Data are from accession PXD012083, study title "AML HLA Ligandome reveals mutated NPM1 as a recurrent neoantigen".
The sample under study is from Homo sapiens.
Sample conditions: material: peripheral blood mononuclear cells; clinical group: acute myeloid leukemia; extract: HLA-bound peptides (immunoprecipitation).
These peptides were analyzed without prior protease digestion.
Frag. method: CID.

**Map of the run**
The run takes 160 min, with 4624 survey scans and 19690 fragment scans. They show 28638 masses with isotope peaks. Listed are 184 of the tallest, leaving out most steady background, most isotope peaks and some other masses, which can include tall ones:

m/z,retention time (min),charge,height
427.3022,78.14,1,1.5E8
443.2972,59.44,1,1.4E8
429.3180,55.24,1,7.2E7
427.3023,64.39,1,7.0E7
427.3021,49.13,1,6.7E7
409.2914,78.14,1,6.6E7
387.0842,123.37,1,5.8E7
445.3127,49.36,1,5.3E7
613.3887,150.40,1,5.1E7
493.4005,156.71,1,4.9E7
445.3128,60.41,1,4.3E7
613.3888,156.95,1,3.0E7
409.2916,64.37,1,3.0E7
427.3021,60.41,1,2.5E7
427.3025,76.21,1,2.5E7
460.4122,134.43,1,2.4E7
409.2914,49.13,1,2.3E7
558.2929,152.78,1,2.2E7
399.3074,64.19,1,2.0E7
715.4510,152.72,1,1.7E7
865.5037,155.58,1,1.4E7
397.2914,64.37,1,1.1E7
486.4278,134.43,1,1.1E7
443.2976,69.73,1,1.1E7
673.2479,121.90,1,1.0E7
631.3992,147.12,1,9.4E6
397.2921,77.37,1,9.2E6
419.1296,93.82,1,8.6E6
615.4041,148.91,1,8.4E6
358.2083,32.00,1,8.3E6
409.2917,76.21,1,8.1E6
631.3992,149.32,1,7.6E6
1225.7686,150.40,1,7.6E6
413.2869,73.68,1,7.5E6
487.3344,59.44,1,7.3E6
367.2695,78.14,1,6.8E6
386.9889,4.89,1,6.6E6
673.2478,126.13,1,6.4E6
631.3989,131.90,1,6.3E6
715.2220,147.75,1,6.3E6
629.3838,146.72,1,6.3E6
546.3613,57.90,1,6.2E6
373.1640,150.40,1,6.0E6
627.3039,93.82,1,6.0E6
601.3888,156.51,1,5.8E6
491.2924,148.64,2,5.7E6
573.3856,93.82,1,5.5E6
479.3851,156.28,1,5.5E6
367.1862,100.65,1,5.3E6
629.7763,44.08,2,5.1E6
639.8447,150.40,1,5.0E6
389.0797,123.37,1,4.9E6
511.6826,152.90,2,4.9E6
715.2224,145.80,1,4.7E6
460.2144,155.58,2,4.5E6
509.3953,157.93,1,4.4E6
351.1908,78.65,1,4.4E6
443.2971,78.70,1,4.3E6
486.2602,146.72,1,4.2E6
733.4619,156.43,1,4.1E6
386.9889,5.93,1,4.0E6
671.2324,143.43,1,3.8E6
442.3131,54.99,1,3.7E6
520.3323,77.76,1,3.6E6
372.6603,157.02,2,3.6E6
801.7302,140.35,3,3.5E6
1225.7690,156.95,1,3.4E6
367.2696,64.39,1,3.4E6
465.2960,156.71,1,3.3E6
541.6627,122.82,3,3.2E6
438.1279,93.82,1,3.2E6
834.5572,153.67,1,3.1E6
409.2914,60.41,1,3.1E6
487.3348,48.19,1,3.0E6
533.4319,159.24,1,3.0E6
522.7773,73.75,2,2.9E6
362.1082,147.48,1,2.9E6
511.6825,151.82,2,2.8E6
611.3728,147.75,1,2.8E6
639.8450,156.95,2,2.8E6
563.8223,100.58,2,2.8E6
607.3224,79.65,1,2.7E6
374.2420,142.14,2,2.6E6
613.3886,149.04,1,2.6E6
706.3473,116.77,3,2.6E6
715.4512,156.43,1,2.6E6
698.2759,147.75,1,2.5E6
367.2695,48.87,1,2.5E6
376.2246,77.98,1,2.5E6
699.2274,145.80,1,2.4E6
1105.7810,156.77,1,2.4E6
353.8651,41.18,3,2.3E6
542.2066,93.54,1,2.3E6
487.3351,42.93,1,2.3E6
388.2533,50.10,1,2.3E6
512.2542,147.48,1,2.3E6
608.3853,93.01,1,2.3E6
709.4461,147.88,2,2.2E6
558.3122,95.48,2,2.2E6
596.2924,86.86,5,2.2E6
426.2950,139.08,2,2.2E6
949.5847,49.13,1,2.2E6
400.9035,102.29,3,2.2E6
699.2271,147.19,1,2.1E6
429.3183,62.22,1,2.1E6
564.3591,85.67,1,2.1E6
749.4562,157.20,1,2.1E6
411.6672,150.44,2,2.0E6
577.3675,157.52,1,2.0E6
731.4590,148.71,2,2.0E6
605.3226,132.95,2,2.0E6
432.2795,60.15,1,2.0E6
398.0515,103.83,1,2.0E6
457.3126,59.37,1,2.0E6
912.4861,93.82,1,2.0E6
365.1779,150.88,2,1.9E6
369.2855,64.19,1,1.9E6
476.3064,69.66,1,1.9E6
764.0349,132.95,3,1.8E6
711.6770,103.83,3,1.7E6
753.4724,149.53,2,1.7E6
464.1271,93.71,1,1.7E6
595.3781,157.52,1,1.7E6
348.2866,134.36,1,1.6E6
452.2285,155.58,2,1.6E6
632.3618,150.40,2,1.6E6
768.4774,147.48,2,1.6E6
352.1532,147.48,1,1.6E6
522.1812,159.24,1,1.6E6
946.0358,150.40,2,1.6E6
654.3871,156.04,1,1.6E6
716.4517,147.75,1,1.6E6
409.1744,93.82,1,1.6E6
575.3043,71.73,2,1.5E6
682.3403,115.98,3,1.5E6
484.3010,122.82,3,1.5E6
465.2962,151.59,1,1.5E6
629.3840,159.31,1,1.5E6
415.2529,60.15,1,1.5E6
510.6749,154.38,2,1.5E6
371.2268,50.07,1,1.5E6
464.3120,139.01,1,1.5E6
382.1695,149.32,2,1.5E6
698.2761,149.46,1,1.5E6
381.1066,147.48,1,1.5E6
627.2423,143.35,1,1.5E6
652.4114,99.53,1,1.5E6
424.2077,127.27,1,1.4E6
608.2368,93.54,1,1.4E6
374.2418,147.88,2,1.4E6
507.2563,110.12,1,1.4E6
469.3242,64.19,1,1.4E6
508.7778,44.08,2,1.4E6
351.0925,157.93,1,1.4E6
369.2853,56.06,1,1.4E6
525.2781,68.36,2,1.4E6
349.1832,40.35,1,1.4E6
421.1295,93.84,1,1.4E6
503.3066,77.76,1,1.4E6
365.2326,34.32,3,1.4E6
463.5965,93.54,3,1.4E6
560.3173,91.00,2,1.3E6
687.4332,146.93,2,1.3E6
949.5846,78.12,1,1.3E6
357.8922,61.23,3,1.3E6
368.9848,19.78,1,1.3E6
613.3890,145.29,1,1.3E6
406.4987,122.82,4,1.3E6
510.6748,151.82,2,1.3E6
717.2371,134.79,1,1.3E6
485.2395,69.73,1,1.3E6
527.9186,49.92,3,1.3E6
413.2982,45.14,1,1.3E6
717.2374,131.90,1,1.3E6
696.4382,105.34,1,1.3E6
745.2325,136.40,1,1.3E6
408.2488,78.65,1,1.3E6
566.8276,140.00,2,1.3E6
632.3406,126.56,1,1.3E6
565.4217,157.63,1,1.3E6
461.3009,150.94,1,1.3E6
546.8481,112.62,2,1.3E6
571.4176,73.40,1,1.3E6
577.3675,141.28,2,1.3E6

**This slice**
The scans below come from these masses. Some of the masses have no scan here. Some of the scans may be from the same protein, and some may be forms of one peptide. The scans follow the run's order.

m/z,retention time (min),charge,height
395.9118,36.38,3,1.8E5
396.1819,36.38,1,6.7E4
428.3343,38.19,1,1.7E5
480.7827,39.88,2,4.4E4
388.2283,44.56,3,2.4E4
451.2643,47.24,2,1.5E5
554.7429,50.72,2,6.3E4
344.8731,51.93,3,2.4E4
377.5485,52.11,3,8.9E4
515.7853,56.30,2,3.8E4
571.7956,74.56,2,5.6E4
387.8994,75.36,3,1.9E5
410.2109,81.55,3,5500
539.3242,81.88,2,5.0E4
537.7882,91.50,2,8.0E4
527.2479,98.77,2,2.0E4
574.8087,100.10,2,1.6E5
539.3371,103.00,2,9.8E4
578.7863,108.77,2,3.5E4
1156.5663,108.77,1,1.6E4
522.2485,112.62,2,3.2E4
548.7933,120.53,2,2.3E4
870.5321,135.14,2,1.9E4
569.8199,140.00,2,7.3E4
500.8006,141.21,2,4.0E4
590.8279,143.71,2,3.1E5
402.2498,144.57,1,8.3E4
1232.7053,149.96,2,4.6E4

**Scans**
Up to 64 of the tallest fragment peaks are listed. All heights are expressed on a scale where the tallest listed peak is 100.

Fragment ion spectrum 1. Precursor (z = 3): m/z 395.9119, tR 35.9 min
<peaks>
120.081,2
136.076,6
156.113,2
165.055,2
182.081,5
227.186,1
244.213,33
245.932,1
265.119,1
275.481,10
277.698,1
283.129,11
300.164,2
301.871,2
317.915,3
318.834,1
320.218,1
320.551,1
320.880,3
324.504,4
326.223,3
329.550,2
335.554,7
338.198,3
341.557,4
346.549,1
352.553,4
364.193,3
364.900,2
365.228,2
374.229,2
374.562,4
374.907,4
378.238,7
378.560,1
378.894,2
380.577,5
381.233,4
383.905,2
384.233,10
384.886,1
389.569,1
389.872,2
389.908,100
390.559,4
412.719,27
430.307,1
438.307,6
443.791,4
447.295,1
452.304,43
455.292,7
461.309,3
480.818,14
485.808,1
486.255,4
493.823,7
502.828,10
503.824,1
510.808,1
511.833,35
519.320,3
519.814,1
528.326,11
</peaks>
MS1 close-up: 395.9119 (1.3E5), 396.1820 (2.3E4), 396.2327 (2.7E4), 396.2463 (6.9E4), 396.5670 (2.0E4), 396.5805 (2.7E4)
What each peak is: 182.081 is y1+ +Y | 283.129 is y2+ +T | 277.698 is b4++ | 452.304 is b7++ +VLH | 502.828 is b8++ +T | 265.119 is y2-H2O+ | 443.791 is b7-NH3++ | 493.823 is b8-H2O++ | 389.908 is precursor-H2O+++ | 136.076 is imm Y
Best match: KIRRVLHTY (90%)

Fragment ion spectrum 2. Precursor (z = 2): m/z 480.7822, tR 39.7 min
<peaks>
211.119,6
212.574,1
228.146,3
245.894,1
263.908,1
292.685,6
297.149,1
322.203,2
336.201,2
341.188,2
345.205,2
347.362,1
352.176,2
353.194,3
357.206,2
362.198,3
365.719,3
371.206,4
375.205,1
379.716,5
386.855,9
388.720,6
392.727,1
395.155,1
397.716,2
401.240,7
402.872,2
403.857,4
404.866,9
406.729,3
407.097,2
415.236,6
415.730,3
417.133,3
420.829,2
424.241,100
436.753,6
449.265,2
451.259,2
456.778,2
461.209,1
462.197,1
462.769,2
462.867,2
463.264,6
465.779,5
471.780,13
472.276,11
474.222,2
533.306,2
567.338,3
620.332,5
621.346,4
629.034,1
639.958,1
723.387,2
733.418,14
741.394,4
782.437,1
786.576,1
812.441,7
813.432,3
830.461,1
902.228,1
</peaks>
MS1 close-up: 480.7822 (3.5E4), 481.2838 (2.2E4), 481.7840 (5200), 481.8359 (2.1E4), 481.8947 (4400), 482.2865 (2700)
What each peak is: 533.306 is y5+ | 620.332 is y6+ +S | 733.418 is y7+ +L | 228.146 is b2+ +AR | 292.685 is b5++ +LSR | 336.201 is b6++ +S | 379.716 is b7++ +S | 415.236 is b8++ +A | 436.753 is y8-NH3++ | 211.119 is b2-NH3+ | 567.338 is b5-NH3+ | 741.394 is b7-NH3+ | 371.206 is b7-NH3++ | 812.441 is b8-NH3+ | 406.729 is b8-NH3++ | 471.780 is precursor-H2O++ | 472.276 is precursor-NH3++
Best match: ARLSRSSAL (99%)

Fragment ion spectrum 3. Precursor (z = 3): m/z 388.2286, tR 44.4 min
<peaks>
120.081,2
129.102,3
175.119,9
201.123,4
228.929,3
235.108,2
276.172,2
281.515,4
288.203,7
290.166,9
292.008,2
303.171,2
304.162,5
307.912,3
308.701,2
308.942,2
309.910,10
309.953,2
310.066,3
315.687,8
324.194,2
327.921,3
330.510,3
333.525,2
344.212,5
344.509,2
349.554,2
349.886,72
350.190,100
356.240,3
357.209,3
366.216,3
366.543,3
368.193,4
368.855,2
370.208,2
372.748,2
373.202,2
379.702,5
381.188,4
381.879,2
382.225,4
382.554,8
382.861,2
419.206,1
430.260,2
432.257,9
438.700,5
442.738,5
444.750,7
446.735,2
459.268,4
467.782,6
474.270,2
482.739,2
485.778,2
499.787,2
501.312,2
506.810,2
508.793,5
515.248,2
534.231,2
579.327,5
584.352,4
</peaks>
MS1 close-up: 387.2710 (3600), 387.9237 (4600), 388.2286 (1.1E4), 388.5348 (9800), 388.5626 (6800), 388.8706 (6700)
What each peak is: 175.119 is y1+ +R | 304.162 is y2+ +E | 432.257 is y3+ +K | 579.327 is y4+ +F | 290.166 is y4++ | 467.782 is y7++ +RAK | 349.886 is y8+++ +L | 584.352 is b5+ | 366.216 is b6++ +F | 430.260 is b7++ +K | 459.268 is y7-NH3++ | 368.193 is b3-NH3+ | 357.209 is b6-H2O++ | 485.778 is b8-H2O++ | 201.123 is a2+ | 382.225 is precursor-H2O+++ | 382.554 is precursor-NH3+++ | 356.240 is internal-RAK | 120.081 is imm F
Best match: DLRAKFKER (99%)

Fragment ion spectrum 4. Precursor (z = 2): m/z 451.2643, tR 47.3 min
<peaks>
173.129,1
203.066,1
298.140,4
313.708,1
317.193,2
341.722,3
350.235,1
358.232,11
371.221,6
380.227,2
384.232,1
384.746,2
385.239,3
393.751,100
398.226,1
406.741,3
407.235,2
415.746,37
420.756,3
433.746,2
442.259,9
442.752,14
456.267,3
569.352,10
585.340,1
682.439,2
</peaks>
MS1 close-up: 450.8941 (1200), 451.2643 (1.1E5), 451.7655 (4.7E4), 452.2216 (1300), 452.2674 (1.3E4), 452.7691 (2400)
What each peak is: 317.193 is y3+ +RAA | 350.235 is y6++ +LLR | 393.751 is y7++ +S | 203.066 is b2+ +DS | 585.340 is b5+ +LLR | 371.221 is b6++ +R | 406.741 is b7++ +A | 456.267 is y4-NH3+ | 569.352 is y5-NH3+ | 682.439 is y6-NH3+ | 341.722 is y6-NH3++ | 384.746 is y7-H2O++ | 385.239 is y7-NH3++ | 298.140 is b3-H2O+ | 398.226 is b7-NH3++ | 442.259 is precursor-H2O++ | 442.752 is precursor-NH3++
Best match: DSLLRRAA (99%)

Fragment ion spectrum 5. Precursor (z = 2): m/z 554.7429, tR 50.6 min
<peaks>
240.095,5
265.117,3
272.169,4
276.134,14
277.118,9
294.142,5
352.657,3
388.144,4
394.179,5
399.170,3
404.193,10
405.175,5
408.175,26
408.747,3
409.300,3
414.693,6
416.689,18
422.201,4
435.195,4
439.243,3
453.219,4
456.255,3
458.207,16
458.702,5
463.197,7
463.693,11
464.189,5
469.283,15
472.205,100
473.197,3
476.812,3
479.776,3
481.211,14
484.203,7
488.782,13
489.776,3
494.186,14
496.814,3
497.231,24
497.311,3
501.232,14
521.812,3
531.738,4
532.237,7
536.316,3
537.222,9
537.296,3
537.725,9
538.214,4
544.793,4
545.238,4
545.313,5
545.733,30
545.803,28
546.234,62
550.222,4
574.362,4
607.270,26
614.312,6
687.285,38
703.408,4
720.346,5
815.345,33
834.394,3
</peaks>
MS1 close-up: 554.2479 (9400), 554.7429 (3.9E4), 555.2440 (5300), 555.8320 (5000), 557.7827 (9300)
What each peak is: 294.142 is y2+ +QF | 422.201 is y3+ +Q | 497.231 is y7++ | 435.195 is b3+ +DRY | 550.222 is b4+ +D | 687.285 is b5+ +H | 815.345 is b6+ +Q | 408.175 is b6++ | 472.205 is b7++ +Q | 276.134 is y2-H2O+ | 277.118 is y2-NH3+ | 404.193 is y3-H2O+ | 405.175 is y3-NH3+ | 399.170 is b6-H2O++ | 463.197 is b7-H2O++ | 463.693 is b7-NH3++ | 545.733 is precursor-H2O++ | 546.234 is precursor-NH3++
Best match: DRYDHQQF (99%)

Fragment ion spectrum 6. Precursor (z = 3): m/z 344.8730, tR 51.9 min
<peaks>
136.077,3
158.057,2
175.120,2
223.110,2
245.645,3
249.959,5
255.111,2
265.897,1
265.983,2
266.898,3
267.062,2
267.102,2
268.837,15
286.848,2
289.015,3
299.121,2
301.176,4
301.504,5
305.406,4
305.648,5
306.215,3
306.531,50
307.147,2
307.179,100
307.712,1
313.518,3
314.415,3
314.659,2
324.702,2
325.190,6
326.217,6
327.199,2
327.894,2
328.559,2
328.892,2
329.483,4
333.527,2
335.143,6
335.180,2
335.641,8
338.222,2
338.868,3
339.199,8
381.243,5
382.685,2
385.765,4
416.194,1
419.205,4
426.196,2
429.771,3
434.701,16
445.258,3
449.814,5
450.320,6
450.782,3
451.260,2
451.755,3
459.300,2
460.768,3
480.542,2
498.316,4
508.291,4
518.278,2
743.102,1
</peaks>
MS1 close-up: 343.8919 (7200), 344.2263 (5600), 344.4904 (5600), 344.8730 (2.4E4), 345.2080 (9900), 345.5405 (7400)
What each peak is: 307.712 is y5++ | 381.243 is y6++ +F | 459.300 is y7++ +R | 306.531 is y7+++ | 419.205 is b3+ +DRF | 518.278 is b4+ +V | 451.260 is b7++ +ARR | 498.316 is y4-NH3+ | 450.782 is y7-NH3++ | 255.111 is b2-NH3+ | 338.868 is precursor-H2O+++ | 339.199 is precursor-NH3+++
Best match: DRFVARRL (90%)

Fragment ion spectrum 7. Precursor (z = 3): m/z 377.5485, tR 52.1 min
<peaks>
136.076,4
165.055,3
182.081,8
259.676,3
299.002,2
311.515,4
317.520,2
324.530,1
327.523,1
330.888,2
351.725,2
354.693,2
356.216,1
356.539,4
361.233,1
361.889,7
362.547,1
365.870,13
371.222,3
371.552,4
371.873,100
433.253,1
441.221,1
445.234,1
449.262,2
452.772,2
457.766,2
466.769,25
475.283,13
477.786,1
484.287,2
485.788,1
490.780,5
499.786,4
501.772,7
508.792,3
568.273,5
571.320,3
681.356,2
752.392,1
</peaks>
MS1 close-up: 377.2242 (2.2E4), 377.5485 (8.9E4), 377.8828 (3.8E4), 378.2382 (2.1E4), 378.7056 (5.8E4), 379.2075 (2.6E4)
What each peak is: 182.081 is y1+ +Y | 568.273 is y4+ +RTE | 681.356 is y5+ +L | 752.392 is y6+ +A | 445.234 is y7++ +H | 501.772 is y8++ +L | 475.283 is b8++ | 361.233 is b3-H2O+ | 433.253 is b4-NH3+ | 351.725 is b6-NH3++ | 466.769 is b8-NH3++ | 371.873 is precursor-NH3+++ | 136.076 is imm Y
Best match: KLHALRTEY (99%)

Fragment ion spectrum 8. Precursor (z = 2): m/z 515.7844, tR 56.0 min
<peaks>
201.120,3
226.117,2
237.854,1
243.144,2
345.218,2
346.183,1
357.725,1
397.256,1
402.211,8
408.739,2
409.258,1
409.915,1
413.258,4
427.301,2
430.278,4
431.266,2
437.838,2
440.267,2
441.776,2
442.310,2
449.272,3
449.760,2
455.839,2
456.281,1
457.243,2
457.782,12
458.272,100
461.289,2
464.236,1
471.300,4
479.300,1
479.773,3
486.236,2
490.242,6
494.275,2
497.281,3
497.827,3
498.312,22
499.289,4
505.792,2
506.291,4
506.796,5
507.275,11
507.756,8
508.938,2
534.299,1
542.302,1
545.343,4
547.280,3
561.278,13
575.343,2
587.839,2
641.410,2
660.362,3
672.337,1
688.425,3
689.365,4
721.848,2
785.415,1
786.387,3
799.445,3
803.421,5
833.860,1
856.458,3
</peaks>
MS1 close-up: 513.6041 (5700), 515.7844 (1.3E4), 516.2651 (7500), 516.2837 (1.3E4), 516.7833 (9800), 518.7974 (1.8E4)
What each peak is: 545.343 is y5+ | 660.362 is y6+ +D | 408.739 is y7++ +R | 458.272 is y8++ +V | 486.236 is b4+ | 672.337 is b6+ +SV | 785.415 is b7+ +L | 856.458 is b8+ +A | 799.445 is y7-NH3+ | 449.272 is y8-H2O++ | 449.760 is y8-NH3++ | 507.275 is precursor-NH3++
Best match: DVRDSVLAR (99%)

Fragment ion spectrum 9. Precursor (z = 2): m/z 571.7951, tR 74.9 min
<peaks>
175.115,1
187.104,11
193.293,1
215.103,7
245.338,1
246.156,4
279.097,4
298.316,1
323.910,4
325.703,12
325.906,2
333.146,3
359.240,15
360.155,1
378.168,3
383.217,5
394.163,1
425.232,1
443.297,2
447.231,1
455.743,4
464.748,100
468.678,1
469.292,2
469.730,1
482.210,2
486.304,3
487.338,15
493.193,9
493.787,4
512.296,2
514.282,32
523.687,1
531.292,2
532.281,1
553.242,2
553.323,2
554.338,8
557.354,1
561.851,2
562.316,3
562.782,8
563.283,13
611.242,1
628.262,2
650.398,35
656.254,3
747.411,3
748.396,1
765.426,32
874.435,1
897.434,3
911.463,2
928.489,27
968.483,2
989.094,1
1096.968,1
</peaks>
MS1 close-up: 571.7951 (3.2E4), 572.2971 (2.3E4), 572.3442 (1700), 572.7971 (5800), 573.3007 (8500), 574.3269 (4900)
What each peak is: 246.156 is y2+ +AR | 359.240 is y3+ +I | 487.338 is y4+ +K | 650.398 is y5+ +Y | 325.703 is y5++ | 765.426 is y6+ +D | 383.217 is y6++ | 928.489 is y7+ +Y | 464.748 is y7++ | 514.282 is y8++ +V | 215.103 is b2+ +DV | 378.168 is b3+ +Y | 493.193 is b4+ +D | 656.254 is b5+ +Y | 897.434 is b7+ +KI | 747.411 is y6-H2O+ | 748.396 is y6-NH3+ | 911.463 is y7-NH3+ | 455.743 is y7-H2O++ | 360.155 is b3-H2O+ | 628.262 is a5+ | 563.283 is precursor-NH3++ | 279.097 is internal-YD
Best match: DVYDYKIAR (99%)

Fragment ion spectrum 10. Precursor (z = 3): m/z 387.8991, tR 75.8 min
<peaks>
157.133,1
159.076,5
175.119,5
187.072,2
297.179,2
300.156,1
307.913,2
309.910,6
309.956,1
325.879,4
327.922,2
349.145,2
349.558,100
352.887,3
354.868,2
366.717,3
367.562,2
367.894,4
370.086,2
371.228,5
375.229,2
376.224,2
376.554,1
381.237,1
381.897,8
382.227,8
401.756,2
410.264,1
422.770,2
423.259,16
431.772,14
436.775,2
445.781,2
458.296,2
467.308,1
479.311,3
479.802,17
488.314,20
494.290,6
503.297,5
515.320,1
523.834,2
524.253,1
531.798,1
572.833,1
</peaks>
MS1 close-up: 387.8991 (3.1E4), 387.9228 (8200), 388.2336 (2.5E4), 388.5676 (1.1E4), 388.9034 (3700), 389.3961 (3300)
What each peak is: 175.119 is y1+ +R | 297.179 is y4++ +YVR | 375.229 is y5++ +R | 431.772 is y6++ +L | 488.314 is y7++ +I | 325.879 is y7+++ | 523.834 is y8++ +A | 349.558 is y8+++ | 187.072 is b2+ +DA | 300.156 is b3+ +I | 494.290 is b8++ | 366.717 is y5-NH3++ | 423.259 is y6-NH3++ | 479.802 is y7-NH3++ | 515.320 is y8-NH3++ | 159.076 is a2+ | 381.897 is precursor-H2O+++ | 382.227 is precursor-NH3+++
Best match: DAILRYVRR (99%)

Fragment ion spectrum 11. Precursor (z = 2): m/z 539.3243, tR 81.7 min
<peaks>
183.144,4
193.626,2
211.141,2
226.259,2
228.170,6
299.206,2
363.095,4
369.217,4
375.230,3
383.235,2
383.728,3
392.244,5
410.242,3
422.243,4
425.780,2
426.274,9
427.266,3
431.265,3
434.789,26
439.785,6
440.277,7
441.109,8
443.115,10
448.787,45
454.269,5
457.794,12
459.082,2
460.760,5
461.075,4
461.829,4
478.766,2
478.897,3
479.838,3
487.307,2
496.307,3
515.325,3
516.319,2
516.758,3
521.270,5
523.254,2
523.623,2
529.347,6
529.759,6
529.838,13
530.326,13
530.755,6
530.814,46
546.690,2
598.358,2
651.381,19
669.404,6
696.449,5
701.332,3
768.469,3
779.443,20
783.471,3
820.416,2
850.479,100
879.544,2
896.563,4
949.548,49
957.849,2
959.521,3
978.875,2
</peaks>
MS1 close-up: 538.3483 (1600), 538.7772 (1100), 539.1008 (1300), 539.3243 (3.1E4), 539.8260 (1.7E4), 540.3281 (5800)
What each peak is: 651.381 is y5+ | 779.443 is y6+ +Q | 850.479 is y7+ +A | 949.548 is y8+ +V | 228.170 is b2+ +KV | 299.206 is b3+ +A | 427.266 is b4+ +Q | 696.449 is b6+ +LR | 783.471 is b7+ +S | 392.244 is b7++ | 896.563 is b8+ +L | 448.787 is b8++ | 521.270 is y4-NH3+ | 211.141 is b2-NH3+ | 410.242 is b4-NH3+ | 383.235 is b7-H2O++ | 383.728 is b7-NH3++ | 879.544 is b8-NH3+ | 439.785 is b8-H2O++ | 440.277 is b8-NH3++ | 530.326 is precursor-H2O++ | 530.814 is precursor-NH3++
Best match: KVAQLRSLY (99%)

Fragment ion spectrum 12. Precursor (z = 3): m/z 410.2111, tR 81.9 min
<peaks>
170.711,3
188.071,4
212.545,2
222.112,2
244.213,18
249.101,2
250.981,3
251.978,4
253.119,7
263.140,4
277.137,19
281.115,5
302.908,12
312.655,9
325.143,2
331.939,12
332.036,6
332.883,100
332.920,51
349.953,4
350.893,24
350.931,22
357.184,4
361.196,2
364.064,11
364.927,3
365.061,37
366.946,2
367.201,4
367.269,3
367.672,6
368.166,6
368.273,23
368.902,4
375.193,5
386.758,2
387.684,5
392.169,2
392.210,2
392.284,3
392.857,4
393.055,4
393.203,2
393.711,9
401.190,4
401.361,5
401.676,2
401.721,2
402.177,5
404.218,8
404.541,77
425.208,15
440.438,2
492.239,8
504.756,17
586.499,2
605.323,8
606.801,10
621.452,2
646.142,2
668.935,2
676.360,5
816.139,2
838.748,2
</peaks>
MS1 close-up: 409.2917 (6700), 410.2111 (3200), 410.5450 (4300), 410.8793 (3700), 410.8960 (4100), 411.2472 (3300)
What each peak is: 361.196 is y2+ +RW | 492.239 is y3+ +M | 605.323 is y4+ +I | 676.360 is y5+ +A | 425.208 is b3+ +RMH | 277.137 is b4++ +Q | 312.655 is b5++ +A
Best match: RMHQAIMRW (99%)

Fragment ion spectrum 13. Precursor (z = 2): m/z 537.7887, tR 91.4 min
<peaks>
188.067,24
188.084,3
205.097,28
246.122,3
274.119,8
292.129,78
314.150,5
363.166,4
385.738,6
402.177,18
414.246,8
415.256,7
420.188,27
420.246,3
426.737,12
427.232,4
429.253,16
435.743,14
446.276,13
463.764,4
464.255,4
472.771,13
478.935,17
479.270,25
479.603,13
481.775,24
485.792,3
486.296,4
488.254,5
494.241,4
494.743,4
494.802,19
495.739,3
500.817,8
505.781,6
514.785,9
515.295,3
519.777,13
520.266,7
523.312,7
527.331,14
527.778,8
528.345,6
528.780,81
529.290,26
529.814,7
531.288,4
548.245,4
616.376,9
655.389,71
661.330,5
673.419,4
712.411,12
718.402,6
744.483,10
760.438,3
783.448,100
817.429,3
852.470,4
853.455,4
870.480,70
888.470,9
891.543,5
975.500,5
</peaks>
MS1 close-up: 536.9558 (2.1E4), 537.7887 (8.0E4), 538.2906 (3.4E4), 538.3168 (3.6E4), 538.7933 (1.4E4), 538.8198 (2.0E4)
What each peak is: 205.097 is y1+ +W | 292.129 is y2+ +S | 363.166 is y3+ +A | 420.188 is y4+ +G | 548.245 is y5+ +Q | 661.330 is y6+ +L | 817.429 is y7+ +R | 888.470 is y8+ +A | 975.500 is y9+ +S | 488.254 is y9++ | 414.246 is b4+ | 527.331 is b5+ +L | 655.389 is b6+ +Q | 712.411 is b7+ +G | 783.448 is b8+ +A | 870.480 is b9+ +S | 435.743 is b9++ | 274.119 is y2-H2O+ | 402.177 is y4-H2O+ | 852.470 is b9-H2O+ | 853.455 is b9-NH3+ | 426.737 is b9-H2O++ | 427.232 is b9-NH3++ | 528.780 is precursor-H2O++
Best match: VSARLQGASW (99%)

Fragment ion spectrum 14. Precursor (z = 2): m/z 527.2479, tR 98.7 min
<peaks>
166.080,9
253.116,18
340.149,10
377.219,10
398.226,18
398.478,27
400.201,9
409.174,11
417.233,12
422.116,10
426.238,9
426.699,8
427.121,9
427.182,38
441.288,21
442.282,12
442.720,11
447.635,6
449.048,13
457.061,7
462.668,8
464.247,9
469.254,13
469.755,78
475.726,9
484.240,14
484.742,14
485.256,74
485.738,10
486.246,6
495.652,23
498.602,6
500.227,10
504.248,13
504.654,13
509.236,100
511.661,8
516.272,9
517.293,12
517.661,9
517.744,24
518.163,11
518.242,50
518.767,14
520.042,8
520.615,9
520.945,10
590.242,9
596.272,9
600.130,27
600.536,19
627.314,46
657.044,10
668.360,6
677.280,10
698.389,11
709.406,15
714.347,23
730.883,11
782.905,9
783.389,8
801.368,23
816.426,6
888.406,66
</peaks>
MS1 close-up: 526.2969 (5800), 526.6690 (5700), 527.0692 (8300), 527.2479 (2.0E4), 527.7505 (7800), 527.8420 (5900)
What each peak is: 253.116 is y2+ +SF | 340.149 is y3+ +S | 427.182 is y4+ +S | 590.242 is y5+ +Y | 677.280 is y6+ +S | 377.219 is b3+ +KTF | 464.247 is b4+ +S | 627.314 is b5+ +Y | 714.347 is b6+ +S | 801.368 is b7+ +S | 888.406 is b8+ +S | 409.174 is y4-H2O+ | 518.242 is precursor-H2O++
Best match: KTFSYSSSF (99%)

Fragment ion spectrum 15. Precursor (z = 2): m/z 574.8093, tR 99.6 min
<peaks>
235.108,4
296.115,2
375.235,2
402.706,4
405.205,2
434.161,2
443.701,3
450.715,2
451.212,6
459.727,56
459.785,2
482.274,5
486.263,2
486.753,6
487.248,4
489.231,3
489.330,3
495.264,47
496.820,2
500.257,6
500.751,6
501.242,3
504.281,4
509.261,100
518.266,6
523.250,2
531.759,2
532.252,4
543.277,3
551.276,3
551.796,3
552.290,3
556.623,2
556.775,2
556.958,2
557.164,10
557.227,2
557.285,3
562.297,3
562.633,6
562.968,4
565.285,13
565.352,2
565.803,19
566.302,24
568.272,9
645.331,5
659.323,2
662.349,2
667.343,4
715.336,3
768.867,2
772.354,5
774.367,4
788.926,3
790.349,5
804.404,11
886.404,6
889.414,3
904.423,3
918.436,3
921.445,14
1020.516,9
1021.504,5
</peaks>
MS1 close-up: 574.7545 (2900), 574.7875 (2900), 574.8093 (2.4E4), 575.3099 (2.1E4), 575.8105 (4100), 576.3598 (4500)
What each peak is: 482.274 is y4+ | 645.331 is y5+ +Y | 774.367 is y6+ +E | 921.445 is y7+ +F | 1020.516 is y8+ +V | 375.235 is b3+ +KVF | 504.281 is b4+ +E | 667.343 is b5+ +Y | 804.404 is b6+ +H | 402.706 is b6++ | 918.436 is b7+ +N | 459.727 is b7++ | 509.261 is b8++ +V | 904.423 is y7-NH3+ | 486.263 is b4-H2O+ | 487.248 is b4-NH3+ | 450.715 is b7-H2O++ | 451.212 is b7-NH3++ | 500.257 is b8-H2O++ | 500.751 is b8-NH3++ | 565.803 is precursor-H2O++ | 566.302 is precursor-NH3++
Best match: KVFEYHNVL (99%)

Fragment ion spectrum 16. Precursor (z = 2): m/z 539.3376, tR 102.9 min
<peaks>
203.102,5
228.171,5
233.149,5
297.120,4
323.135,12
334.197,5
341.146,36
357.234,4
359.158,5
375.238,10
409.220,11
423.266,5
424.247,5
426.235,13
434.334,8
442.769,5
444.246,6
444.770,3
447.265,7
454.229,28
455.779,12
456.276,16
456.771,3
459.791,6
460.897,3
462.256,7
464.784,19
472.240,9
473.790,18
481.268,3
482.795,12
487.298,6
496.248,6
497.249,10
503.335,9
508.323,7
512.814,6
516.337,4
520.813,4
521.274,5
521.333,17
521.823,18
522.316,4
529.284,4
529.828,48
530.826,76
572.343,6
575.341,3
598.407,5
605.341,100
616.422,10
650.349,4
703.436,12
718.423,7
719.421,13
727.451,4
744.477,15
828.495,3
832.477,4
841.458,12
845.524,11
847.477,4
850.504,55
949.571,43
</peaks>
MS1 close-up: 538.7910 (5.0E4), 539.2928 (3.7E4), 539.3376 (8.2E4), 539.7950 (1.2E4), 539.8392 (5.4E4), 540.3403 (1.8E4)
What each peak is: 233.149 is y2+ +TL | 334.197 is y3+ +T | 462.256 is y4+ +Q | 575.341 is y5+ +L | 703.436 is y6+ +K | 850.504 is y7+ +F | 949.571 is y8+ +V | 228.171 is b2+ +KV | 375.238 is b3+ +F | 503.335 is b4+ +K | 616.422 is b5+ +L | 744.477 is b6+ +Q | 845.524 is b7+ +T | 423.266 is b7++ | 473.790 is b8++ +T | 444.246 is y4-H2O+ | 598.407 is b5-H2O+ | 727.451 is b6-NH3+ | 828.495 is b7-NH3+ | 464.784 is b8-H2O++ | 530.826 is precursor-NH3++ | 203.102 is internal-TT
Best match: KVFKLQTTL (99%)
Apparently also in the isolation window: ETQLPVSFR, 2+, precursor 538.79. Ions: 359.158 is b3+ | 409.220 is y3+ | 472.240 is b4+ | 605.341 is y5+ | 718.423 is y6+

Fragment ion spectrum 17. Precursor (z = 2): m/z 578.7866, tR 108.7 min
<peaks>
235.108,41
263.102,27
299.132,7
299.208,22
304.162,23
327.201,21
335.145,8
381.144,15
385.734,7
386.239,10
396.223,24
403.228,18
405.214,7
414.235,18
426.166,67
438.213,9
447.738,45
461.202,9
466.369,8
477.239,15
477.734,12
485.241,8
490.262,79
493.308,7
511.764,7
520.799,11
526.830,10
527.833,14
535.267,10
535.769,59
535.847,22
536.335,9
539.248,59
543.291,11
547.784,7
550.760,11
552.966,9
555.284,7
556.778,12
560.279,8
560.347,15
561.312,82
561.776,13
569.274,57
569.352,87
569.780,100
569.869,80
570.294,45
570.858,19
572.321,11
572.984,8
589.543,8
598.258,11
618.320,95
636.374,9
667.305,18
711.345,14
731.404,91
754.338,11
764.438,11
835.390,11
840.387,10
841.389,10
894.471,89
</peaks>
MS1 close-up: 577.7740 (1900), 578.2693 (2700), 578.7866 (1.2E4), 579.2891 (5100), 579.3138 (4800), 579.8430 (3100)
What each peak is: 304.162 is y2+ +ER | 403.228 is y3+ +V | 490.262 is y4+ +S | 618.320 is y5+ +Q | 731.404 is y6+ +L | 894.471 is y7+ +Y | 447.738 is y7++ | 263.102 is b2+ +DF | 426.166 is b3+ +Y | 539.248 is b4+ +L | 667.305 is b5+ +Q | 754.338 is b6+ +S | 835.390 is b7-H2O+ | 235.108 is a2+ | 569.780 is precursor-H2O++ | 405.214 is internal-YLQ
Best match: DFYLQSVER (99%)

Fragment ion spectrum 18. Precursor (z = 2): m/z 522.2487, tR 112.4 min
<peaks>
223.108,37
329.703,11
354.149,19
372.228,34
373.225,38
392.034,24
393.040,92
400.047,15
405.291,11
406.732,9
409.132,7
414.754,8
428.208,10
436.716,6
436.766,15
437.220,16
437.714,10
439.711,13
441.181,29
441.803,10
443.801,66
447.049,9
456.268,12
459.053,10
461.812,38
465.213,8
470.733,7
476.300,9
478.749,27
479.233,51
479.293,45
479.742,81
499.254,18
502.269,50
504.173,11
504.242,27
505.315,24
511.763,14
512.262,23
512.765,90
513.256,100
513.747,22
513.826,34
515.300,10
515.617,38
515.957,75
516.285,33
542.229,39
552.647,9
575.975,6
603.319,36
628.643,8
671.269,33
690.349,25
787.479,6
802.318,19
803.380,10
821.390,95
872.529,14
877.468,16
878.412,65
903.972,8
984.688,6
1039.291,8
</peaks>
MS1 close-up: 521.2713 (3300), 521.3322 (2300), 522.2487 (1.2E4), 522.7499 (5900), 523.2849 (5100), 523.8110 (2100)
What each peak is: 223.108 is y2+ +GF | 354.149 is y3+ +M | 441.181 is y4+ +S | 542.229 is y5+ +T | 671.269 is y6+ +E | 802.318 is y7+ +M | 373.225 is b3+ +KLM | 502.269 is b4+ +E | 603.319 is b5+ +T | 690.349 is b6+ +S | 821.390 is b7+ +M | 878.412 is b8+ +G | 439.711 is b8++ | 803.380 is b7-H2O+
Best match: KLMETSMGF (99%)

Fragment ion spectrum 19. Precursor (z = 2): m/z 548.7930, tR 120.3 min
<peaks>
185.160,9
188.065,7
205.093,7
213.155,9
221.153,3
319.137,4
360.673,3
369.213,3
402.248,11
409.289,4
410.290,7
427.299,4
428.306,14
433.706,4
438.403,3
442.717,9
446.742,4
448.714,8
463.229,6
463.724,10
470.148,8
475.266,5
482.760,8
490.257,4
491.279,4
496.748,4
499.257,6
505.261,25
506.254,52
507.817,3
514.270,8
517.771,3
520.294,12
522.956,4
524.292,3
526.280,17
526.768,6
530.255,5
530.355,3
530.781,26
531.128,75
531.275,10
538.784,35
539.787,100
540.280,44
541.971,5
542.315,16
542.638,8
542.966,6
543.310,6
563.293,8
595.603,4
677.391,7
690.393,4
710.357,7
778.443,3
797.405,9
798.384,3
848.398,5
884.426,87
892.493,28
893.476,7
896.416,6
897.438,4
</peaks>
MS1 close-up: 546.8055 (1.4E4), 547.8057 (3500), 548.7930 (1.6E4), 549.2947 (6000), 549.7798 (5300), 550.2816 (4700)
What each peak is: 563.293 is y4+ | 710.357 is y5+ +F | 797.405 is y6+ +S | 884.426 is y7+ +S | 442.717 is y7++ | 499.257 is y8++ +L | 690.393 is b6+ | 892.493 is b8+ +TT | 446.742 is b8++ | 433.706 is y7-H2O++ | 490.257 is y8-H2O++ | 369.213 is b4-H2O+ | 539.787 is precursor-H2O++ | 540.280 is precursor-NH3++
Best match: VLSSFRTTW (99%)

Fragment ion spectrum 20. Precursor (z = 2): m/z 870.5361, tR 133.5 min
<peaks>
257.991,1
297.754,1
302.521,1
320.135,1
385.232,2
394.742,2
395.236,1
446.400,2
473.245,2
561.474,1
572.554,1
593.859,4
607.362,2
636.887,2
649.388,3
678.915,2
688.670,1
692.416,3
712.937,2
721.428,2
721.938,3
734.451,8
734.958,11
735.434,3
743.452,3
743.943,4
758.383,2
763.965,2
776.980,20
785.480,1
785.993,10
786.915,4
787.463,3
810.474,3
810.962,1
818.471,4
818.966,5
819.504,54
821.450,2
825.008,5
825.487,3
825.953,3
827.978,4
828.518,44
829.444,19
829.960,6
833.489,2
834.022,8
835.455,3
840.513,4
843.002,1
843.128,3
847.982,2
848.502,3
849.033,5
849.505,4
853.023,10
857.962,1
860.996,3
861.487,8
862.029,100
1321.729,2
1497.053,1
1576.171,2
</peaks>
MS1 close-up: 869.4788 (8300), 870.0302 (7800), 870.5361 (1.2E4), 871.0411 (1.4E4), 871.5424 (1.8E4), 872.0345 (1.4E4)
What each peak is: none made
Best match: unknown

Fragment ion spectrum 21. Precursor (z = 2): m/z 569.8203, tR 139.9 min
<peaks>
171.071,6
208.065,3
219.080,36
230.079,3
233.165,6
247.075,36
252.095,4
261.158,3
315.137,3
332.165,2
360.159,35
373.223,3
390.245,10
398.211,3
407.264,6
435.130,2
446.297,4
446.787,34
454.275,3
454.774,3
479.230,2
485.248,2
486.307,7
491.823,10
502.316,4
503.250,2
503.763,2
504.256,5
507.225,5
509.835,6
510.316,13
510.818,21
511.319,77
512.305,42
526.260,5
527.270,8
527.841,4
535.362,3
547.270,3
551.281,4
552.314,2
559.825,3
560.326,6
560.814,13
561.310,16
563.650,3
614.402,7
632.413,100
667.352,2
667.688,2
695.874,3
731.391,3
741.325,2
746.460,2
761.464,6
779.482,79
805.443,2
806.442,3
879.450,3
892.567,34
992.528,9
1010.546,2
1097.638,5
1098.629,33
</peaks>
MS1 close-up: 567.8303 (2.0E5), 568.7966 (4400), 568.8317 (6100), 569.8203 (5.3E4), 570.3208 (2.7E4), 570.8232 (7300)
What each peak is: 407.264 is y3+ +FLK | 535.362 is y4+ +K | 632.413 is y5+ +P | 779.482 is y6+ +F | 390.245 is y6++ | 892.567 is y7+ +L | 446.787 is y7++ | 512.305 is y8++ +M | 247.075 is b2+ +DM | 360.159 is b3+ +L | 507.225 is b4+ +F | 879.450 is b7+ +PKF | 992.528 is b8+ +L | 219.080 is a2+ | 332.165 is a3+ | 479.230 is a4+ | 560.814 is precursor-H2O++ | 561.310 is precursor-NH3++ | 233.165 is internal-LF-CO | 261.158 is internal-LF | 373.223 is internal-FPK | 486.307 is internal-LFPK
Best match: DMLFPKFLK (99%)

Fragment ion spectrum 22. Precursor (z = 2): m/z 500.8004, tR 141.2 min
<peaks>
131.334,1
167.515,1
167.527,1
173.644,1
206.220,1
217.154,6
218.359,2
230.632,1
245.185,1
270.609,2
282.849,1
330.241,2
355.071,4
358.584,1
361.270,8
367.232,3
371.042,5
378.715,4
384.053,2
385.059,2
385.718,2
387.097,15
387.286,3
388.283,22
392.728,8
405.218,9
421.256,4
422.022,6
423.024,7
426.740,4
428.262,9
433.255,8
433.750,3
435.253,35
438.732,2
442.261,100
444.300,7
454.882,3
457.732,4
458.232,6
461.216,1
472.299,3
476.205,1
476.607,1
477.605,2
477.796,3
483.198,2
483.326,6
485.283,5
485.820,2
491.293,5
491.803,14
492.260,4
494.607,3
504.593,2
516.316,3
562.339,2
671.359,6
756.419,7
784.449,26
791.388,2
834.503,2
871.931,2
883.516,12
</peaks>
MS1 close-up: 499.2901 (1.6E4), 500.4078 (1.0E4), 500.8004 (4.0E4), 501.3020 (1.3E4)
What each peak is: 217.154 is y2+ +VV | 330.241 is y3+ +I | 516.316 is y4+ +W | 485.283 is b4+ | 671.359 is b5+ +W | 784.449 is b6+ +I | 392.728 is b6++ | 883.516 is b7+ +V | 442.261 is b7++ | 433.255 is b7-H2O++ | 433.750 is b7-NH3++ | 491.803 is precursor-H2O++
Best match: NRLTWIVV (85%)

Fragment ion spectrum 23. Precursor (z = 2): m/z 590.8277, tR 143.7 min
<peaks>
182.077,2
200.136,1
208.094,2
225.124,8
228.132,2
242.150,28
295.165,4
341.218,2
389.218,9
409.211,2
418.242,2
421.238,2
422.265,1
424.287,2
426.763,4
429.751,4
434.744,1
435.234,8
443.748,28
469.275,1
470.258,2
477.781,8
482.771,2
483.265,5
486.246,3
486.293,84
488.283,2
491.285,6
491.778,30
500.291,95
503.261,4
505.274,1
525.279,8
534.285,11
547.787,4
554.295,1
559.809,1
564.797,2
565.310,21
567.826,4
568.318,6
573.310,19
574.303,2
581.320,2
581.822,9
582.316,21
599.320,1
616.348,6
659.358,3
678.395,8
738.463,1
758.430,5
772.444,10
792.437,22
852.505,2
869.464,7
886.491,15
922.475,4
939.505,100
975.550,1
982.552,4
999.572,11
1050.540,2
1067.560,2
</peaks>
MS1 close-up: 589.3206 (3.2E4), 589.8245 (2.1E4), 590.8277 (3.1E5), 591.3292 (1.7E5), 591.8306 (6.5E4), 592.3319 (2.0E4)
What each peak is: 295.165 is y2+ +LY | 409.211 is y3+ +N | 565.310 is y4+ +R | 678.395 is y5+ +L | 792.437 is y6+ +N | 939.505 is y7+ +F | 470.258 is y7++ | 1067.560 is y8+ +Q | 534.285 is y8++ | 242.150 is b2+ +IQ | 389.218 is b3+ +F | 503.261 is b4+ +N | 616.348 is b5+ +L | 772.444 is b6+ +R | 886.491 is b7+ +N | 443.748 is b7++ | 999.572 is b8+ +L | 500.291 is b8++ | 922.475 is y7-NH3+ | 1050.540 is y8-NH3+ | 225.124 is b2-NH3+ | 599.320 is b5-NH3+ | 869.464 is b7-NH3+ | 434.744 is b7-H2O++ | 435.234 is b7-NH3++ | 982.552 is b8-NH3+ | 491.285 is b8-H2O++ | 491.778 is b8-NH3++ | 581.822 is precursor-H2O++ | 582.316 is precursor-NH3++ | 228.132 is internal-NL
Best match: IQFNLRNLY (99%)

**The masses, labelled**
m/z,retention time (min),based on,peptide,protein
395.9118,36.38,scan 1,KIRRVLHTY,SEPTIN6
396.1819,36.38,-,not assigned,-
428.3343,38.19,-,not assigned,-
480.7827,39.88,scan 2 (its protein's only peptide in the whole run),ARLSRSSAL,CPS1 (or a close relative) (rests on one peptide)
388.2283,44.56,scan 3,DLRAKFKER,PDCD6IP
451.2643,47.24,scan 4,DSLLRRAA,TOP2B
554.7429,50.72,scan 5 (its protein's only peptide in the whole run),DRYDHQQF,DMAP1 (rests on one peptide)
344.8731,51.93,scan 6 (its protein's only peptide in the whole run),DRFVARRL,OAS3 (rests on one peptide)
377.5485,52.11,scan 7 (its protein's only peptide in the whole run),KLHALRTEY,HAUS7 (rests on one peptide)
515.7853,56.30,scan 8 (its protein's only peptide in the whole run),DVRDSVLAR,GNA15 (rests on one peptide)
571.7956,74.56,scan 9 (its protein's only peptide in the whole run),DVYDYKIAR,PAF1 (rests on one peptide)
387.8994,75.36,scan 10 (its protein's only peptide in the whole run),DAILRYVRR,BAG6 (rests on one peptide)
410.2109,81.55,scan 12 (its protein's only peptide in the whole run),RMHQAIMRW,IGHMBP2 (rests on one peptide)
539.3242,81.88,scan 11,KVAQLRSLY,FTSJ3
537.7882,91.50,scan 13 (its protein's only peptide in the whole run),VSARLQGASW,MLC1 (rests on one peptide)
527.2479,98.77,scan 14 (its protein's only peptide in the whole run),KTFSYSSSF,ZNF564 (rests on one peptide)
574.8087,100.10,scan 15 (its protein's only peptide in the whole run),KVFEYHNVL,APPBP2 (rests on one peptide)
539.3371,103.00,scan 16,KVFKLQTTL,TOP2B
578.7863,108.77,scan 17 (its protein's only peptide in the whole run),DFYLQSVER,ABT1 (rests on one peptide)
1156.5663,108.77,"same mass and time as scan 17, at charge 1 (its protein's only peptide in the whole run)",DFYLQSVER,ABT1 (rests on one peptide)
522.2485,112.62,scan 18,KLMETSMGF,MGA
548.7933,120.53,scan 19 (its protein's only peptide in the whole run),VLSSFRTTW,ANKRD46 (rests on one peptide)
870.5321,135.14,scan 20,not assigned,-
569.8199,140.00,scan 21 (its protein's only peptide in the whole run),DMLFPKFLK,RUSF1 (rests on one peptide)
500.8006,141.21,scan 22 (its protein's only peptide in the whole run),NRLTWIVV,SLC35A3 (rests on one peptide)
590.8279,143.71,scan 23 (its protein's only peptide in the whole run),IQFNLRNLY,PNPLA2 (rests on one peptide)
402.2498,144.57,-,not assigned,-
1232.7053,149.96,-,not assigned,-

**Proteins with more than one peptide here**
- Scans 4 and 16: 2 peptides of DNA topoisomerase 2-beta (TOP2B, Q02880). These scans cover residues 1008-1016 and 1357-1364 of its 1626 residues.